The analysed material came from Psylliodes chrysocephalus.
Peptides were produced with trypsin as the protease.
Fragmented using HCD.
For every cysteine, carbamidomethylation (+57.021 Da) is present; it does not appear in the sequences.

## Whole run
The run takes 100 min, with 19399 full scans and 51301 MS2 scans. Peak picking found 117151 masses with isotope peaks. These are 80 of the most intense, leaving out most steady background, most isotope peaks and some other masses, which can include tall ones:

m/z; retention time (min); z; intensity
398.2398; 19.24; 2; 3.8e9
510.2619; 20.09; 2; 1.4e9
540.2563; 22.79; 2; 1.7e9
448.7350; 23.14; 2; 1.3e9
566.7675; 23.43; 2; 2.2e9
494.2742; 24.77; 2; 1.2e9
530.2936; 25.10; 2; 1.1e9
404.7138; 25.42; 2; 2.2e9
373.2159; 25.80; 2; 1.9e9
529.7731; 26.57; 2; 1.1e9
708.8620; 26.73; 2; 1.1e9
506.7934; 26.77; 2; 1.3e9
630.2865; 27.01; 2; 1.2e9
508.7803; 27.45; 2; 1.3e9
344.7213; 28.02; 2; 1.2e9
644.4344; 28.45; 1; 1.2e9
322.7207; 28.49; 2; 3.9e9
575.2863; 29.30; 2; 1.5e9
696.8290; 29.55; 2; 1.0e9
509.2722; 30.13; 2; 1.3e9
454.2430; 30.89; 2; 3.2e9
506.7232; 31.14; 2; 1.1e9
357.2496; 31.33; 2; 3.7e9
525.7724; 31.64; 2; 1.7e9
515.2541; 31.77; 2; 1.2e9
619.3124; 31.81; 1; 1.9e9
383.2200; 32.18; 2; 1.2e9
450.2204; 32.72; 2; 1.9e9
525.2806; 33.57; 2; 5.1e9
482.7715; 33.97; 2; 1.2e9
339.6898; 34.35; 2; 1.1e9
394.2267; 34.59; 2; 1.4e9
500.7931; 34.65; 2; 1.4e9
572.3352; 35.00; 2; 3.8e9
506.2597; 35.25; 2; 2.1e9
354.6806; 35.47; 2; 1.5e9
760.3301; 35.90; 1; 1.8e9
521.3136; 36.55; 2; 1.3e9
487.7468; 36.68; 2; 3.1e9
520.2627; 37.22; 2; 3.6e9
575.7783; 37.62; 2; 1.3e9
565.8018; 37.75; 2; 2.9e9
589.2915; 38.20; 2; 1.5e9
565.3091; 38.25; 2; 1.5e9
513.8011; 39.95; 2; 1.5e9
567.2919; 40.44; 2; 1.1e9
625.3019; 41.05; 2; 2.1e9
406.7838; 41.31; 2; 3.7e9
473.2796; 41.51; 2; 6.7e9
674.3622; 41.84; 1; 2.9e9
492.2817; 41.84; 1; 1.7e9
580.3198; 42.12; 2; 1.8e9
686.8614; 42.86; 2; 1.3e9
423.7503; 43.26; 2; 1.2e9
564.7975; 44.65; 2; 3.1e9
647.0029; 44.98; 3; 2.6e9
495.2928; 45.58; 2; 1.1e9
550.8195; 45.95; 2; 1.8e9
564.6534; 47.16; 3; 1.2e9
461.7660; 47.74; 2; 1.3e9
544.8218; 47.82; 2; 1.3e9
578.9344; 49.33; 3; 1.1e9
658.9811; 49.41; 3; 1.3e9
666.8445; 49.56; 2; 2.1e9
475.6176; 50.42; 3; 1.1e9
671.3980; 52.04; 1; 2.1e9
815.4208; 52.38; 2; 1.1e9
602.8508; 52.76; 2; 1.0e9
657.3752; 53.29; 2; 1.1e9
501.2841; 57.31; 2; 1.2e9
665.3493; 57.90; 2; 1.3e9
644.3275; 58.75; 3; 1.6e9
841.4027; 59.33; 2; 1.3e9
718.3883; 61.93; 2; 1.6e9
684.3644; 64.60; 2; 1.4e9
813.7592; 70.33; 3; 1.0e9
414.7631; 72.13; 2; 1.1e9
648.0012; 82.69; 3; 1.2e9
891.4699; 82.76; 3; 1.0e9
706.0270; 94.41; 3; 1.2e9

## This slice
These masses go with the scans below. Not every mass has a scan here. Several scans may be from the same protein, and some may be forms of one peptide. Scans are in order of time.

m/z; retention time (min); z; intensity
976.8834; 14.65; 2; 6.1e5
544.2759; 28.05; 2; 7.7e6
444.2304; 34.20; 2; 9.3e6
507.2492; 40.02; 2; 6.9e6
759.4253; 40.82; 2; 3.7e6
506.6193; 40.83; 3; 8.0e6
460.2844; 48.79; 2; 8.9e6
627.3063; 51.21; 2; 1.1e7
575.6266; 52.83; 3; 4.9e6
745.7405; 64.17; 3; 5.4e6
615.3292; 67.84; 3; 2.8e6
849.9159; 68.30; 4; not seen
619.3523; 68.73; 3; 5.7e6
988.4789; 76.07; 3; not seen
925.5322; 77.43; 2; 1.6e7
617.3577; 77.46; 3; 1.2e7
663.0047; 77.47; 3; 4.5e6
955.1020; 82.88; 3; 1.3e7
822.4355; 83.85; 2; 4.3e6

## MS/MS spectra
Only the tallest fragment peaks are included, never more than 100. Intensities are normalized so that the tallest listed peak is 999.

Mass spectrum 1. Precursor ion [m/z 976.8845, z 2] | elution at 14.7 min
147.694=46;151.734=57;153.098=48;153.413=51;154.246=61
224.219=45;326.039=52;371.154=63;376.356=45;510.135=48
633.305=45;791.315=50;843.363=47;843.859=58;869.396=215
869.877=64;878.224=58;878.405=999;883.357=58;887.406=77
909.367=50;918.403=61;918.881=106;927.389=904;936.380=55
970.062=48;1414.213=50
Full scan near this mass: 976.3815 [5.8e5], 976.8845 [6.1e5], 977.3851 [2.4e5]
Peak assignments: none
Possible sequences: unknown

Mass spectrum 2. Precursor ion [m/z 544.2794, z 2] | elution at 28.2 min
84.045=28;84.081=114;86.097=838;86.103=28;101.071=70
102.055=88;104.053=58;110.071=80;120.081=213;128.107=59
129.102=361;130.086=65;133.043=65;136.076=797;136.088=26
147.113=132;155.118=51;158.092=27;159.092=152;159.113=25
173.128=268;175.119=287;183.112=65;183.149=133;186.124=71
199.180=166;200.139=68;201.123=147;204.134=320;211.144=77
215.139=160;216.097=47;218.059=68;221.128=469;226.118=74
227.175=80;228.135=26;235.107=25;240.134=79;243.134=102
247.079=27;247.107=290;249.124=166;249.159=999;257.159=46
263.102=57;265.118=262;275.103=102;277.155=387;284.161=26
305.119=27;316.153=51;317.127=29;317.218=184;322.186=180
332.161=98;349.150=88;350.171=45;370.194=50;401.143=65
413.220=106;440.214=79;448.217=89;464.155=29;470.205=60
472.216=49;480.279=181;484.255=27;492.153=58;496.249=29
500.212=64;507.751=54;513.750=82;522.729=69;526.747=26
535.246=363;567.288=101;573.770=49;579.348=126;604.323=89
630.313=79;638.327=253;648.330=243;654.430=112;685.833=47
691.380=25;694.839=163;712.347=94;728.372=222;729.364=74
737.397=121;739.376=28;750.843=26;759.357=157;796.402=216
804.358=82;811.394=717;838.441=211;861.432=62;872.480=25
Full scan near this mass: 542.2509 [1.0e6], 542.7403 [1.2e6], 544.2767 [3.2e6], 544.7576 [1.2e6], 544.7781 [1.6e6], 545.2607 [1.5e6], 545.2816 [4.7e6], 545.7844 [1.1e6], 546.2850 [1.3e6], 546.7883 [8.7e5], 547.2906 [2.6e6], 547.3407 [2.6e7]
Peak assignments: y1 (175.119), y4 (496.249), y5 (567.288), y6 (638.327), y7 (737.397), y8 (838.441), b2 (249.124), b3 (350.171), y1-NH3 (158.092), y9-H2O++ (484.255), b3-H2O (332.161), a2 (221.128), Imm-F (120.081), Imm-Y (136.076)
Possible sequences:
1) TFTVAASYAR at M+1 - medium, 70%
2) anything else - very low, 30%

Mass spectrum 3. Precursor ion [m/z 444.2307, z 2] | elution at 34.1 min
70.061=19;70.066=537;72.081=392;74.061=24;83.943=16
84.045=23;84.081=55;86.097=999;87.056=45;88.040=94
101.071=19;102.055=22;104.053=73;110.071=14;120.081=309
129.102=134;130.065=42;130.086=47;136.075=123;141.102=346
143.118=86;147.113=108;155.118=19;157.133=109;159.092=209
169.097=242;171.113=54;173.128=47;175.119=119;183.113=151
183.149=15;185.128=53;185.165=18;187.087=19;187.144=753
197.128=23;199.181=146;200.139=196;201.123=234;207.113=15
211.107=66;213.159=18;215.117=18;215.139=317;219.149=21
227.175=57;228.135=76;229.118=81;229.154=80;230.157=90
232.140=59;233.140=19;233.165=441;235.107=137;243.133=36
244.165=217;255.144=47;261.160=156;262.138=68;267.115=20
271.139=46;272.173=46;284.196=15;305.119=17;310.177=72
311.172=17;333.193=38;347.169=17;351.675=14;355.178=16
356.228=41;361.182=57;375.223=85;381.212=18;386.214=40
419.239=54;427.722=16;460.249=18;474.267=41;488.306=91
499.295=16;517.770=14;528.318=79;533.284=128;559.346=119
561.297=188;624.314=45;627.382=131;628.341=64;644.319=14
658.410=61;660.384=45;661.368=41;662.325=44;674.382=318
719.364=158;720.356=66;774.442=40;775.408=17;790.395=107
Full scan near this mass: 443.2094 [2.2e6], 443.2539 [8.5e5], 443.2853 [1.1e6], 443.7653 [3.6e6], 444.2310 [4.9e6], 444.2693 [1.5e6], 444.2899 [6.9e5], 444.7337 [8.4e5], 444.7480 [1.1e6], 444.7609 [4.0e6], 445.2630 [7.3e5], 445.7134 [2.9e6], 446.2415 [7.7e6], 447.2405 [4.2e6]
Peak assignments: y1 (175.119), y2 (272.173), y3 (419.239), y4 (533.284), y5 (719.364), y6 (790.395), b2 (169.097), b3 (355.178), y2-NH3 (255.144), y5-NH3++ (351.675), a2 (141.102), Imm-P (70.066), Imm-N (87.056), Imm-F (120.081), Imm-W (159.092)
Possible sequences:
1) PAWNFPR - fairly high, 90%

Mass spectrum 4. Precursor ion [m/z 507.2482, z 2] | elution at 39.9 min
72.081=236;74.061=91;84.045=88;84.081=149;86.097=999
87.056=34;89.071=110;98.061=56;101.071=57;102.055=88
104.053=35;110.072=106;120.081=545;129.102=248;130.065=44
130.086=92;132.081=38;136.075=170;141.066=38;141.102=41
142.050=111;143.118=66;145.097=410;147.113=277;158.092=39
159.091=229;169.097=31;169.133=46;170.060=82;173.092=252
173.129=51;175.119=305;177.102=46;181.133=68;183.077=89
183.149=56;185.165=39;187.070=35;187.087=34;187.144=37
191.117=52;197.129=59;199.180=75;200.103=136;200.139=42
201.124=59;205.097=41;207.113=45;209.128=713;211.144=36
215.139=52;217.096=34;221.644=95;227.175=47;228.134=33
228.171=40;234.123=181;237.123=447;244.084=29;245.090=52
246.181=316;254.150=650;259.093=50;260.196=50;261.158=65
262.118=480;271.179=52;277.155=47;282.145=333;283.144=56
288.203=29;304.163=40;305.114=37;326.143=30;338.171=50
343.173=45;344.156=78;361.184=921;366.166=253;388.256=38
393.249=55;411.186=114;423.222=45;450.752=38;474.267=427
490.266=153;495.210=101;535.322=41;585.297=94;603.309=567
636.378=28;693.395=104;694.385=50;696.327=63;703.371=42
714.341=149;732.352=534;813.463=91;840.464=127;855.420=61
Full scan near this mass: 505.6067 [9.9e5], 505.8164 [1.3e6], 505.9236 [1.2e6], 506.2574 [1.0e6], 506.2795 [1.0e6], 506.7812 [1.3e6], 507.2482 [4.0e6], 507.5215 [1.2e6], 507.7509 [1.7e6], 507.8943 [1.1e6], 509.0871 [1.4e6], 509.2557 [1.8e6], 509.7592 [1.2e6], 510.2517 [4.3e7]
Peak assignments: y1 (175.119), y2 (304.163), y4 (474.267), y5 (603.309), y6 (732.352), b3 (282.145), b4 (411.186), y1-NH3 (158.092), y5-H2O (585.297), y6-H2O (714.341), b2-H2O (177.102), a3 (254.150), Imm-V (72.081), Imm-E-H2O (84.045), Imm-E (102.055)
Possible sequences:
1) PPSEEVAER - fairly high, 95%

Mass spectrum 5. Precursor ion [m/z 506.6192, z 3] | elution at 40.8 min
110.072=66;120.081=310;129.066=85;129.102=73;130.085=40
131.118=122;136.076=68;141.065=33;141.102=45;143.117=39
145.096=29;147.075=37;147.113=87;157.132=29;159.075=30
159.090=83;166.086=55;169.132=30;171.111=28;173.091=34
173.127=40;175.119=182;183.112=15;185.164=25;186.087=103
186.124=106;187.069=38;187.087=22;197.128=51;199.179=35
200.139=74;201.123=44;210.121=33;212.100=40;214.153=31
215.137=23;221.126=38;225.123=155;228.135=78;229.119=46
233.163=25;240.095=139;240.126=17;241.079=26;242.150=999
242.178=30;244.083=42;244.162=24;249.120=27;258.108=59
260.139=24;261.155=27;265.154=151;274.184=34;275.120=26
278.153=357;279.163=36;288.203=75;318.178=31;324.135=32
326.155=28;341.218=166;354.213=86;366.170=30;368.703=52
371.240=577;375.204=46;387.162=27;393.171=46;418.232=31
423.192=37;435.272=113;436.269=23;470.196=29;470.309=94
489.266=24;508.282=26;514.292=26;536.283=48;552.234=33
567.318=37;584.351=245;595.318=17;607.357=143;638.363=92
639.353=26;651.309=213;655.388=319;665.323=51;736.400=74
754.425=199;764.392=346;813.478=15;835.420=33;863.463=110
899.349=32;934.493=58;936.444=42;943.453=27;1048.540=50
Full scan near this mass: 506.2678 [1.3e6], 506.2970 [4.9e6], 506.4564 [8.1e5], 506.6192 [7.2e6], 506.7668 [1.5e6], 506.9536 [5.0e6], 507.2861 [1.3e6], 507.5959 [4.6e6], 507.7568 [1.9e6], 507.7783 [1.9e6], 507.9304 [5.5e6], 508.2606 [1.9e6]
Peak assignments: y1 (175.119), y2 (274.184), y3 (371.240), y3++ (186.124), y4 (470.309), y5 (584.351), y6 (655.388), b2 (171.111), b4++ (212.100), b5 (536.283), b6 (651.309), b6++ (326.155), b7 (764.392), b8 (863.463), b9 (934.493), b10 (1048.540), y3-NH3 (354.213), y6-NH3 (638.363), a2 (143.117), a7 (736.400), Imm-H (110.072)
Possible sequences:
1) VADHIDLVANVPVR - high, 99%

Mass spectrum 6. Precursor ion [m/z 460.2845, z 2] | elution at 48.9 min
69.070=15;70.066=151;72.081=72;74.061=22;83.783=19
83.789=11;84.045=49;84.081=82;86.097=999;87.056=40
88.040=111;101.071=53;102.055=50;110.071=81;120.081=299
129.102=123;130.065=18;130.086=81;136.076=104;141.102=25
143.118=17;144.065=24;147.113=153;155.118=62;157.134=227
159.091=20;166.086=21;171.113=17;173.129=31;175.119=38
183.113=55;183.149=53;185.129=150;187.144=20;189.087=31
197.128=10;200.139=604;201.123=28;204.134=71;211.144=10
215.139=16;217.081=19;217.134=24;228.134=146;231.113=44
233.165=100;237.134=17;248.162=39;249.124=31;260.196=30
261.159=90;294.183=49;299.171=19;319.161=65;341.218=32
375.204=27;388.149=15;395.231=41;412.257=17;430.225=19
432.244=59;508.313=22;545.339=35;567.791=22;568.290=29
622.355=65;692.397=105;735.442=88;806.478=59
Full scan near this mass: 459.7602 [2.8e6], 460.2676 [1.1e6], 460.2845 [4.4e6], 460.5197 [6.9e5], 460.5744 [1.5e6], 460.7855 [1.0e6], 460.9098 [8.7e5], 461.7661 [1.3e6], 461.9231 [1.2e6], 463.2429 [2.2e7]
Peak assignments: y1 (147.113), y2 (248.162), y3 (395.231), y4 (508.313), y5 (622.355), y6 (735.442), y7 (806.478), b2 (185.129), b4 (412.257), y1-H2O (129.102), y1-NH3 (130.086), a2 (157.134), internal-IN-CO (200.139), internal-IN (228.134), internal-FT-H2O (231.113), internal-LF-CO (233.165), internal-FT (249.124), internal-LF (261.159), internal-AIN (299.171), internal-INL (341.218), internal-NLF (375.204), Imm-T (74.061), Imm-K-NH3 (84.081), Imm-L/I (86.097), Imm-N (87.056), Imm-F (120.081)
Possible sequences:
1) LAINLFTK - high, 99%

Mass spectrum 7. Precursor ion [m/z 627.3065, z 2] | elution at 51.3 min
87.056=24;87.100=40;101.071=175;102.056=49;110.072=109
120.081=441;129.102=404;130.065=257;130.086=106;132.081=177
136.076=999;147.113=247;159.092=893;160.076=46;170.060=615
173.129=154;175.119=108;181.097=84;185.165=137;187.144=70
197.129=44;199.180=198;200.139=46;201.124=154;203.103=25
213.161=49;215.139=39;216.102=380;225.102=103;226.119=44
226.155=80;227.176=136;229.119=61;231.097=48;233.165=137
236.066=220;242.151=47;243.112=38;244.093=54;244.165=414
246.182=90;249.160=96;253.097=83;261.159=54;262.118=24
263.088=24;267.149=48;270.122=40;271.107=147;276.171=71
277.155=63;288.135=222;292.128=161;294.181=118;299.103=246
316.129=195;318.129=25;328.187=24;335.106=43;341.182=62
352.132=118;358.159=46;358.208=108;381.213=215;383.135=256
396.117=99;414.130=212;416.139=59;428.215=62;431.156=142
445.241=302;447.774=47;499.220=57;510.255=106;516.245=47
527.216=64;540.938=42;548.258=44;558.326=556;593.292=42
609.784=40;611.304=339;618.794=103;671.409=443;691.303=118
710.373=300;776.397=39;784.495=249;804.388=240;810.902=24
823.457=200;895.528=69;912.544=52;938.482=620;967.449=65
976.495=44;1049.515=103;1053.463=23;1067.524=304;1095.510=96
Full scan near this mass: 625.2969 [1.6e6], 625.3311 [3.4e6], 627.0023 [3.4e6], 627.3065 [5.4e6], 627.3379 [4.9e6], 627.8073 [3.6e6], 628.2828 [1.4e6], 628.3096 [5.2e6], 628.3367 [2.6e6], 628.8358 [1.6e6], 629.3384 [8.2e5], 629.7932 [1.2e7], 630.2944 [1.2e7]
Peak assignments: y1 (147.113), y2 (294.181), y3 (381.213), y4 (510.255), y5 (611.304), y6 (710.373), y7 (823.457), y8 (938.482), y9 (1067.524), b2 (316.129), b3 (431.156), y1-H2O (129.102), y1-NH3 (130.086), y2-NH3 (277.155), y5-H2O (593.292), y9-H2O (1049.515), a2 (288.135), p-NH3++ (618.794), internal-TES (318.129), internal-DLV (328.187), internal-EDL (358.159), Imm-E (102.056), Imm-F (120.081), Imm-W (159.092)
Possible sequences:
1) WEDLVTESFK - high, 99%
Likely interfering peptide: FKNEGDIYQLIISNPK [z=3] - y2 (244.165), b2 (276.171), y3 (358.208), y4 (445.241), y5 (558.326), y6 (671.409), b6 (691.303), y7 (784.495), b7 (804.388), b8 (967.449), b9 (1095.510)

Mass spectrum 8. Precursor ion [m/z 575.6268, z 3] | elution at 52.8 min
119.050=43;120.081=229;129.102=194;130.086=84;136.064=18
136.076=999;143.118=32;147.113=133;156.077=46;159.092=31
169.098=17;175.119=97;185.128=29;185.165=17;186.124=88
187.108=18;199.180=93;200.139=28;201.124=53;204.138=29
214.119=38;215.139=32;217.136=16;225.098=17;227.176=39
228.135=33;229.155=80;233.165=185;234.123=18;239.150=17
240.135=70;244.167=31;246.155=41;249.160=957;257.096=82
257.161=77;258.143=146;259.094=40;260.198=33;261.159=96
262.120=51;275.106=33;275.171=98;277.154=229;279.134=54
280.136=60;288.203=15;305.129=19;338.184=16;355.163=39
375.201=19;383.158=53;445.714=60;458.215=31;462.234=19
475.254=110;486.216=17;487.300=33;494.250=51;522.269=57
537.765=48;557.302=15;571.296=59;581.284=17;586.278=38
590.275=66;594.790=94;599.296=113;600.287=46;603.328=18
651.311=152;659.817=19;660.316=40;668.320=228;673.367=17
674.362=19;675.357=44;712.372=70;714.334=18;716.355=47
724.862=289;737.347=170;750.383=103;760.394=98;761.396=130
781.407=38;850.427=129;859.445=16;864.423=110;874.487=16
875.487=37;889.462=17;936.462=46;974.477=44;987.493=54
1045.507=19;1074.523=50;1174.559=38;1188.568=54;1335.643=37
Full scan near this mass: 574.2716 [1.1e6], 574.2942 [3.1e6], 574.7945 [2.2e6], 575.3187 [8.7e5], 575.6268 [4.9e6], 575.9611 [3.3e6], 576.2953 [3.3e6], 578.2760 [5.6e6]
Peak assignments: y1 (147.113), y2 (275.171), y4 (475.254), y5 (590.275), y6 (737.347), y7 (850.427), y8 (987.493), y8++ (494.250), y9 (1074.523), y9++ (537.765), y10 (1188.568), y10++ (594.790), y11 (1335.643), y11++ (668.320), y12++ (724.862), y13++ (781.407), b2 (277.154), y1-H2O (129.102), y1-NH3 (130.086), y2-H2O (257.161), y2-NH3 (258.143), y10-NH3++ (586.278), y11-NH3++ (659.817), y12-NH3++ (716.355), a2 (249.160), internal-II-CO (199.180), internal-SH (225.098), internal-II (227.176), internal-IF-CO (233.165), internal-FN-CO (234.123), internal-IF (261.159), internal-FN (262.120), internal-SHL (338.184), internal-IFN (375.201), internal-IFNS (462.234), Imm-F (120.081), Imm-Y (136.076)
Possible sequences:
1) YIIFNSHLFDAEQK - high, 99%

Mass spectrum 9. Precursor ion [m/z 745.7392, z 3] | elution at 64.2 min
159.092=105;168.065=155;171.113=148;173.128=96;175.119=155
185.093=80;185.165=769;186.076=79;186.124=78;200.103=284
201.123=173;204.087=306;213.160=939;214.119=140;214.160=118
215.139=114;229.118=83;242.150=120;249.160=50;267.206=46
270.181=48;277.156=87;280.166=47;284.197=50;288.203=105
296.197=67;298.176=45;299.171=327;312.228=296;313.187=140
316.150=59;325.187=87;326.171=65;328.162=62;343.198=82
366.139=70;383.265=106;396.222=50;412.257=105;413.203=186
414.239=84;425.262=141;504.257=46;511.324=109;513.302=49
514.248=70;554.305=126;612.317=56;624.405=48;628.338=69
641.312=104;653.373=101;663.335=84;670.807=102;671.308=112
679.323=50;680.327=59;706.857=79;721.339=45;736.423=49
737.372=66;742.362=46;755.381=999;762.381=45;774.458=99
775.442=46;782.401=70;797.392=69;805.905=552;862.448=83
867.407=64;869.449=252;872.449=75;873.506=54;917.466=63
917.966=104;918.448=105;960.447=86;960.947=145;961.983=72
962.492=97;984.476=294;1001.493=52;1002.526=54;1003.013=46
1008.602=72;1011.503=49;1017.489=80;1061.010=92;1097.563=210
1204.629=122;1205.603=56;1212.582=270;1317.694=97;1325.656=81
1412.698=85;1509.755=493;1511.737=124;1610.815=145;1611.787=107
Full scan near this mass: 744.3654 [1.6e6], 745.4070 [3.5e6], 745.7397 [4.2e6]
Peak assignments: y1 (175.119), y2 (288.203), y3 (425.262), y4 (554.305), y5 (653.373), y7 (869.449), y8 (984.476), y9 (1097.563), y10 (1212.582), y11++ (663.335), y12 (1412.698), y12++ (706.857), y13 (1509.755), y13++ (755.381), y14 (1610.815), y14++ (805.905), y15++ (862.448), b2 (213.160), b3 (312.228), b4 (383.265), b5 (511.324), b6 (624.405), y14-NH3++ (797.392), y16-H2O++ (917.466), y16-NH3++ (917.966), y18-H2O++ (1002.526), y18-NH3++ (1003.013), a2 (185.165), internal-VA (171.113), internal-SL-CO (173.128), internal-PS (185.093), internal-AQ (200.103), internal-SL (201.123), internal-IT (215.139), internal-LD (229.118), internal-QI (242.150), internal-VVA (270.181), internal-PSL-H2O (280.166), internal-PSL (298.176), internal-VAQ (299.171), internal-AQI (313.187), internal-SLD (316.150), internal-QIT-H2O (325.187), internal-QIT (343.198), internal-VAQI (412.257), internal-PSLD (413.203), internal-PSLDLD (641.312)
Possible sequences:
1) LVVAQITPSLDLDSEVEHIR at M+1 - high, 99%

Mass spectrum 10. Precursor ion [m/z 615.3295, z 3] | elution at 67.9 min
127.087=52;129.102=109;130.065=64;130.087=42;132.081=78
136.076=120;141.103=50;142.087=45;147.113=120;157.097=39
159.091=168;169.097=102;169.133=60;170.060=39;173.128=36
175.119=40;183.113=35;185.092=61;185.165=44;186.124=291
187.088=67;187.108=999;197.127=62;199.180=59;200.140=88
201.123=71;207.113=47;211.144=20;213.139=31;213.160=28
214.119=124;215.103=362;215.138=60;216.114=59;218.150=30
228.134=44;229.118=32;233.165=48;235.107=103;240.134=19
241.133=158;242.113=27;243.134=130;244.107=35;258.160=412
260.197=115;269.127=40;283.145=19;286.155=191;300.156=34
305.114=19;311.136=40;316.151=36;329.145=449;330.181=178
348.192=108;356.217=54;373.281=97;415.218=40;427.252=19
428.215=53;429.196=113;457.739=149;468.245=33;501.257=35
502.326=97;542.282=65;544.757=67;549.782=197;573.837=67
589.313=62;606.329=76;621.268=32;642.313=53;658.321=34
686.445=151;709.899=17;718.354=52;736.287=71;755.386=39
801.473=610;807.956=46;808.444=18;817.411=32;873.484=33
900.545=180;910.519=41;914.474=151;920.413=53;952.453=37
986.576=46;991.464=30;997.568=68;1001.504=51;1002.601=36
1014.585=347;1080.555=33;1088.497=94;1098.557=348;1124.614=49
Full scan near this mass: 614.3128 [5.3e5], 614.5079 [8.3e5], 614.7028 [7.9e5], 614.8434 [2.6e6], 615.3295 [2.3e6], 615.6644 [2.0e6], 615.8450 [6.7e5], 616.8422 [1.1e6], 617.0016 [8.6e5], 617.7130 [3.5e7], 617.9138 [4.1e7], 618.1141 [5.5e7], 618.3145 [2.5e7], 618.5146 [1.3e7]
Peak assignments: y1 (147.113), y2 (218.150), y5 (589.313), y6 (718.354), y8 (914.474), y8++ (457.739), y9 (1001.504), y9++ (501.257), y10 (1098.557), y10++ (549.782), y11++ (606.329), b2 (286.155), y1-H2O (129.102), y1-NH3 (130.087), y2-H2O (200.140), y2-NH3 (201.123), y10-H2O (1080.555), a2 (258.160), internal-ISF-H2O (330.181), internal-ISF (348.192), Imm-W (159.091)
Possible sequences:
1) WVISFLPSPVEHFSAK - high, 99%

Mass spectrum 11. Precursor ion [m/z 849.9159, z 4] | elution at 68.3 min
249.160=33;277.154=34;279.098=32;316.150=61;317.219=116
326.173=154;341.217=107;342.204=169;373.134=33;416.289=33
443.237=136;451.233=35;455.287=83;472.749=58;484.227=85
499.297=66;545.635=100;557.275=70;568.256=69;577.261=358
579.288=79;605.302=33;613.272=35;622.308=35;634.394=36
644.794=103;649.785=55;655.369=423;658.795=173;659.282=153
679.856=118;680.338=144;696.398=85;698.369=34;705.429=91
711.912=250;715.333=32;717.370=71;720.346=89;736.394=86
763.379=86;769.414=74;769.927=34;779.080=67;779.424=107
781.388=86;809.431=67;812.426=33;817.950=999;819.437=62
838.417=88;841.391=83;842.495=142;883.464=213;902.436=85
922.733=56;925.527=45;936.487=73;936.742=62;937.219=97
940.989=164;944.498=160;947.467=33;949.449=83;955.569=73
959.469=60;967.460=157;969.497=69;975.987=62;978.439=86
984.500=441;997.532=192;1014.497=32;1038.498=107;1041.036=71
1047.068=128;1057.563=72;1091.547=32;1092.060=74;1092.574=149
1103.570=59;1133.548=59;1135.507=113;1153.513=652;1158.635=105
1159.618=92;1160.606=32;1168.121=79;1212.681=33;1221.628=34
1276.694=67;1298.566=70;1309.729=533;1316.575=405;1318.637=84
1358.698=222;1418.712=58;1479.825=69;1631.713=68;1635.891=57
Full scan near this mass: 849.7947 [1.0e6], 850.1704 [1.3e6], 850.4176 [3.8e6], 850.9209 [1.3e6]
Peak assignments: y3 (317.219), y4 (416.289), y6 (634.394), y7 (705.429), y8 (842.495), y9 (955.569), y11 (1212.681), y12 (1309.729), y12++ (655.369), y13++ (711.912), y14++ (769.414), y15++ (817.950), y15+++ (545.635), y16++ (883.464), y17++ (940.989), y18++ (984.500), y19++ (1041.036), b4 (451.233), b5 (579.288), b6 (680.338), b7 (781.388), b8 (838.417), b9 (967.460), b9++ (484.227), b10 (1038.498), b11 (1153.513), b11++ (577.261), b12 (1316.575), b12++ (658.795), b13++ (715.333), b15 (1631.713), y15-NH3++ (809.431), y18-NH3++ (975.987), b7-H2O (763.379), b9-H2O (949.449), b11-H2O (1135.507), b11-H2O++ (568.256), b12-H2O (1298.566), b12-H2O++ (649.785), internal-YI-CO (249.160), internal-YI (277.154), internal-DY (279.098), internal-ISD (316.150), internal-PDL (326.173), internal-GEAD (373.134), internal-PEQLH (605.302)
Possible sequences:
1) EALHQTTGEADYISDMPDLPEQLHAAFVVAK - high, 99%

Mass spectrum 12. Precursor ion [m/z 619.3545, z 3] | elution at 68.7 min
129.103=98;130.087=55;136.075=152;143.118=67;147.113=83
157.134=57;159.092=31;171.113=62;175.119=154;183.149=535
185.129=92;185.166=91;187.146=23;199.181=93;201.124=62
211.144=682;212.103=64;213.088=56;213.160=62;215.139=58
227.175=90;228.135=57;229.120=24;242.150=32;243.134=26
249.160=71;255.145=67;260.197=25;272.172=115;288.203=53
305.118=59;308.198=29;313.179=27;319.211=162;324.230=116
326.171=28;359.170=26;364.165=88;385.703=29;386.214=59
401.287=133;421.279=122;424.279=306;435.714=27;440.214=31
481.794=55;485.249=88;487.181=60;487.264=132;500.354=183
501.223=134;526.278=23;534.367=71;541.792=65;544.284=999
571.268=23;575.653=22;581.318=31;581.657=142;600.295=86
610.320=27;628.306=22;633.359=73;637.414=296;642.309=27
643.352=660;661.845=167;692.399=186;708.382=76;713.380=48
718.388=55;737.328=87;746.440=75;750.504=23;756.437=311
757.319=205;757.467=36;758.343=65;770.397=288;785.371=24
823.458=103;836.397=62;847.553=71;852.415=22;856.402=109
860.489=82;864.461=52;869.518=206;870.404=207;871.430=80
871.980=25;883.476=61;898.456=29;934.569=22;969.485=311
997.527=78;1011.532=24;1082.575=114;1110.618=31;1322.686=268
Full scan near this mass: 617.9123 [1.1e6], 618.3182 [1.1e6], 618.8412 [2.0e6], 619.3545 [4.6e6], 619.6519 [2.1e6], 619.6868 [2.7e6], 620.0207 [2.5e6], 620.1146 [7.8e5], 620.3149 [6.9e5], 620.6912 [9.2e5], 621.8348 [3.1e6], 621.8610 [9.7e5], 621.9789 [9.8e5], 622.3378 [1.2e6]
Peak assignments: y1 (147.113), y3 (364.165), y4 (501.223), y5 (600.295), y6 (713.380), y7 (770.397), y7++ (385.703), y8 (883.476), y9 (997.527), y10 (1110.618), y12 (1322.686), y12++ (661.845), y13++ (718.388), y15++ (823.458), y16++ (871.980), y16+++ (581.657), b2 (211.144), b3 (308.198), b4 (421.279), b5 (534.367), b7 (746.440), y1-H2O (129.103), y1-NH3 (130.087), a2 (183.149), internal-PLI (324.230), internal-IPD (326.171), internal-PDIN (440.214), internal-PDINIG (610.320), internal-PPLIPD (633.359)
Possible sequences:
1) LPPLIPDINIGLVHCGK - high, 99%

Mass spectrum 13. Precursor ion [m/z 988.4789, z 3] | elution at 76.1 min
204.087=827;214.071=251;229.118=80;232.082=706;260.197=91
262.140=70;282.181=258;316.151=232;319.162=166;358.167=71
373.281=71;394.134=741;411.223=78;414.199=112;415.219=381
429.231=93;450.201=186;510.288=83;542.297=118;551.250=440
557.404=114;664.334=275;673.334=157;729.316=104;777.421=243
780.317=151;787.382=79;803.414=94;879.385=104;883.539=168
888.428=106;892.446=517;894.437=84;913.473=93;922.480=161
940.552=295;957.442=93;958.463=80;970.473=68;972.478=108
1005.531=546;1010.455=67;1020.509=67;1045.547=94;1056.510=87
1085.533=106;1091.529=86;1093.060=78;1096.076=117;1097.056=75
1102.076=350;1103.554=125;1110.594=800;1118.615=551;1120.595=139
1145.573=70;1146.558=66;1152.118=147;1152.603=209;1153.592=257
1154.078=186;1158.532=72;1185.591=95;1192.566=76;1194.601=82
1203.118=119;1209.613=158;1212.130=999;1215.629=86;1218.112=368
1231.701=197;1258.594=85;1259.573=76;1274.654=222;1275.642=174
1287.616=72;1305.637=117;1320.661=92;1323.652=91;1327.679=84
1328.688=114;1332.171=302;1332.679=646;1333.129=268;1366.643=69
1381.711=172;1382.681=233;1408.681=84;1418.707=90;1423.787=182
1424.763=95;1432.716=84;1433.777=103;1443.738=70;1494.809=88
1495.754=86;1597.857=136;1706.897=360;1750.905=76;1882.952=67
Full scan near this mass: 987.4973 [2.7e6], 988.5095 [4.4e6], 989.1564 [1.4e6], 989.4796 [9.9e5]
Peak assignments: none
Possible sequences: no reliable match

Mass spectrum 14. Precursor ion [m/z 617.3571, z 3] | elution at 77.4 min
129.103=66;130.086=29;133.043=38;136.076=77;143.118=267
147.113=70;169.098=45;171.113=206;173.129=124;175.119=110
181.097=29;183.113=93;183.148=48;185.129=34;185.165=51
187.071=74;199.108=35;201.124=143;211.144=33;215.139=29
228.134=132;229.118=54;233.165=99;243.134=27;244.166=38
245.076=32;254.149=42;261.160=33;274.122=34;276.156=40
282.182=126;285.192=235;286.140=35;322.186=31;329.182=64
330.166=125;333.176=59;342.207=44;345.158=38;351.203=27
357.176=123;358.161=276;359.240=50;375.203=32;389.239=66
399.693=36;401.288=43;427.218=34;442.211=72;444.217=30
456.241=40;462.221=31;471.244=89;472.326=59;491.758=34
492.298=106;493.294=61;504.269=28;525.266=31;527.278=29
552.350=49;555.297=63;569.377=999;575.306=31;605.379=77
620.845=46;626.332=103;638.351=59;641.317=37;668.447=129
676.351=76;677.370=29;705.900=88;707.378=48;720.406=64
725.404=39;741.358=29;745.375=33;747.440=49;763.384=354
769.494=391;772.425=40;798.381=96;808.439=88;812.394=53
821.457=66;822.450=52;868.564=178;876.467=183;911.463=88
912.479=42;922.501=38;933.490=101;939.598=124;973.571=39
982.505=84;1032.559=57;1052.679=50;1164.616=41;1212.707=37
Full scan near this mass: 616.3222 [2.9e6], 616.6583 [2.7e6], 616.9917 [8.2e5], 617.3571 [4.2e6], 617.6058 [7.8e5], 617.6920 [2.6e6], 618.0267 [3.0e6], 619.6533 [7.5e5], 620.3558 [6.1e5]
Peak assignments: y1 (175.119), y3 (359.240), y4 (472.326), y5 (569.377), y5++ (285.192), y6 (668.447), y7 (769.494), y8 (868.564), y9 (939.598), y10 (1052.679), y11 (1212.707), y14++ (747.440), b2 (171.113), b3 (228.134), b4 (357.176), b6 (525.266), b7 (638.351), b8 (798.381), b9 (911.463), b10 (982.505), y5-NH3 (552.350), b12-H2O (1164.616), a2 (143.118), a4 (329.182), internal-PA (169.098), internal-VT-CO (173.129), internal-VT-H2O (183.113), internal-PL-CO (183.148), internal-AL (185.129), internal-GE (187.071), internal-VT (201.124), internal-PL (211.144), internal-LC (274.122), internal-PAL (282.182), internal-VGE (286.140), internal-ALC (345.158), internal-PALC (442.211), internal-PALCL (555.297), internal-PALCLA (626.332), Imm-C(cam) (133.043)
Possible sequences:
1) AVGEPALCLAVTVPLAIR - high, 99%

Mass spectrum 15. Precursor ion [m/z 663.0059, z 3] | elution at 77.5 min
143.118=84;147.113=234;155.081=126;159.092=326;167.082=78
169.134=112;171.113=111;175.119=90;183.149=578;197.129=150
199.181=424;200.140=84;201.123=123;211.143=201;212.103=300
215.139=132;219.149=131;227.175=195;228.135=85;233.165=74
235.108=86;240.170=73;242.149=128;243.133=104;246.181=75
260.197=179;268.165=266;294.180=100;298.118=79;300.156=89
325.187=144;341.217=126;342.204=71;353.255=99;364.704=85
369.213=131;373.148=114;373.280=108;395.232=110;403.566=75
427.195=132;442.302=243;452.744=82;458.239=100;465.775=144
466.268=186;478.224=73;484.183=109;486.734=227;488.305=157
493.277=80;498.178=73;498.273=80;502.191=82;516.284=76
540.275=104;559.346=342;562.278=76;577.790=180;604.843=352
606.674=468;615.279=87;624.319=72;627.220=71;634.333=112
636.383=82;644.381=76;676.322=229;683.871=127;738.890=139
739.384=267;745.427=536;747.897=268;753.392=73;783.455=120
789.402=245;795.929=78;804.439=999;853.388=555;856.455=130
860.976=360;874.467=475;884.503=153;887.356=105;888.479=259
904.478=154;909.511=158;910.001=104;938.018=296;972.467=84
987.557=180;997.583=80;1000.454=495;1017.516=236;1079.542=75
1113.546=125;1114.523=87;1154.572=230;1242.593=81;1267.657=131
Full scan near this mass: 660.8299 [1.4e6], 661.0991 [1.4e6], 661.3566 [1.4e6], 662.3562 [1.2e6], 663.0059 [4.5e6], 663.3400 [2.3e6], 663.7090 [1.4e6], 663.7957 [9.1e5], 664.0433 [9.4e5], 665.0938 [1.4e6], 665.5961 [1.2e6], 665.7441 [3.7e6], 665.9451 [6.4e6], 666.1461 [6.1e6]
Peak assignments: y1 (147.113), y2 (260.197), y3 (373.280), y4 (488.305), y5 (559.346), y6 (745.427), y7 (874.467), y8 (987.557), b2 (227.175), b4 (493.277), b5 (624.319), b7 (853.388), b7++ (427.195), b8 (1000.454), b9 (1113.546), b10 (1242.593), y6-NH3++ (364.704), y7-H2O (856.455), a2 (199.181), a8 (972.467), internal-ADI (300.156), internal-DII (342.204), internal-WAD (373.148), internal-HMND (498.178), internal-EWAD (502.191), Imm-W (159.092)
Possible sequences:
1) IIEHMNDFLEWADIIK - high, 99%

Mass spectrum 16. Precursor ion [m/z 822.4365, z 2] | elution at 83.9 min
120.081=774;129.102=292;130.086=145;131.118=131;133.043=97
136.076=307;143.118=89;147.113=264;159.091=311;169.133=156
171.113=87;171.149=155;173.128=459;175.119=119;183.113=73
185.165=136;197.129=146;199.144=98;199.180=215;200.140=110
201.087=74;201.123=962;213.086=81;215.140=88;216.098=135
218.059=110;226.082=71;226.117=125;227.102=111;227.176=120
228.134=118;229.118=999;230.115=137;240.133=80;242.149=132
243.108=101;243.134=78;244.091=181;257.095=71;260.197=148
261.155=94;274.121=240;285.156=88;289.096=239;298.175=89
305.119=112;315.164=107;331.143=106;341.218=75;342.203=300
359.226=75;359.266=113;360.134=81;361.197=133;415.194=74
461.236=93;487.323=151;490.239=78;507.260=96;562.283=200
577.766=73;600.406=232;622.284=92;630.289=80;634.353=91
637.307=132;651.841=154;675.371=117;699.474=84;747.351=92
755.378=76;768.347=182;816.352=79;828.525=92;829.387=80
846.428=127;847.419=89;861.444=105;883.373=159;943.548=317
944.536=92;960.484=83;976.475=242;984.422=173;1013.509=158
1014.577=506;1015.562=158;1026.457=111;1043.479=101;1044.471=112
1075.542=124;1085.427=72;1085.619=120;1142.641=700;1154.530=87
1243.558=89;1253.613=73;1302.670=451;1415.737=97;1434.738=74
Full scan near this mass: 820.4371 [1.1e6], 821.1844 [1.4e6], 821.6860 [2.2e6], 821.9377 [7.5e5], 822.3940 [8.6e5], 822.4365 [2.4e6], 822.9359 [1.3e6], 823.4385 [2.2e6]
Peak assignments: y1 (147.113), y2 (260.197), y3 (359.266), y4 (487.323), y5 (600.406), y6 (699.474), y7 (828.525), y8 (943.548), y9 (1014.577), y10 (1085.619), y11 (1142.641), y12 (1302.670), y12++ (651.841), y13 (1415.737), b2 (229.118), b3 (342.203), b6 (630.289), b8 (816.352), b10 (1044.471), y1-H2O (129.102), y1-NH3 (130.086), b10-H2O (1026.457), a2 (201.123), internal-CGA (289.096), internal-LCG (331.143), internal-VLQ (341.218), internal-CGAA (360.134), Imm-C(cam) (133.043)
Possible sequences:
1) DILCGAADEVLQVLK - high, 99%

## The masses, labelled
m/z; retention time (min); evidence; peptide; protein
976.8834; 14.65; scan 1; unlabelled; -
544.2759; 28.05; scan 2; TFTVAASYAR at M+1 (uncertain); Mitochondrial ribosomal protein L37 (A0A9P0CVY5), if the peptide is right
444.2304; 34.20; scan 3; PAWNFPR; Mitochondrial ribosomal protein L37 (A0A9P0CVY5)
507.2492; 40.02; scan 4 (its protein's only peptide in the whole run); PPSEEVAER; Rho guanine nucleotide exchange factor 11 (A0A9P0CWV9) (rests on one peptide)
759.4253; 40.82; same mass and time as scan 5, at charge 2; VADHIDLVANVPVR; Indole-3-acetaldehyde oxidase (A0A9P0D117)
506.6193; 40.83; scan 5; VADHIDLVANVPVR; Indole-3-acetaldehyde oxidase (A0A9P0D117)
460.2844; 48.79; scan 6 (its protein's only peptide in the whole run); LAINLFTK; Uncharacterized protein (A0A9P0CPL1) (rests on one peptide)
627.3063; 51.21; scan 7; WEDLVTESFK; Indole-3-acetaldehyde oxidase (A0A9P0D117)
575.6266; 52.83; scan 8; YIIFNSHLFDAEQK; Mitochondrial ribosomal protein L37 (A0A9P0CVY5)
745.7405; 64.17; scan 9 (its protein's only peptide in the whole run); LVVAQITPSLDLDSEVEHIR at M+1; Protein arginine N-methyltransferase (A0A9P0CIK1) (rests on one peptide)
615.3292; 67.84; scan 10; WVISFLPSPVEHFSAK; DnaJ homolog subfamily C member 10 (A0A9P0CVY4)
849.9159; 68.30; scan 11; EALHQTTGEADYISDMPDLPEQLHAAFVVAK; Indole-3-acetaldehyde oxidase (A0A9P0D117)
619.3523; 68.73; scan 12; LPPLIPDINIGLVHCGK; DnaJ homolog subfamily C member 10 (A0A9P0CVY4)
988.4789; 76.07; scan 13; unlabelled; -
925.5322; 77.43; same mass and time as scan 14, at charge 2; AVGEPALCLAVTVPLAIR; Indole-3-acetaldehyde oxidase (A0A9P0D117)
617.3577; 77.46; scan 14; AVGEPALCLAVTVPLAIR; Indole-3-acetaldehyde oxidase (A0A9P0D117)
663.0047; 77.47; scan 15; IIEHMNDFLEWADIIK; Indole-3-acetaldehyde oxidase (A0A9P0D117)
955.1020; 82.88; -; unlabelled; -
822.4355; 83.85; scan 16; DILCGAADEVLQVLK; U5 small nuclear ribonucleoprotein 200 kDa helicase (A0A9P0CJ59)

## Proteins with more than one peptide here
- Scans 3 and 8: 2 peptides of Mitochondrial ribosomal protein L37 (PSYICH_LOCUS8006, A0A9P0CVY5). These scans cover residues 132-145 and 156-162 of its 406 residues. Scan 2 may belong here too.
- Scans 5, 7, 11, 14 and 15: 5 peptides of Indole-3-acetaldehyde oxidase (PSYICH_LOCUS9388, A0A9P0D117). These scans cover residues 340-353, 576-606, 953-968, 1099-1108 and 1235-1252 of its 1294 residues.
- Scans 10 and 12: 2 peptides of DnaJ homolog subfamily C member 10 (PSYICH_LOCUS5978, A0A9P0CVY4). These scans cover residues 384-400 and 661-676 of its 785 residues.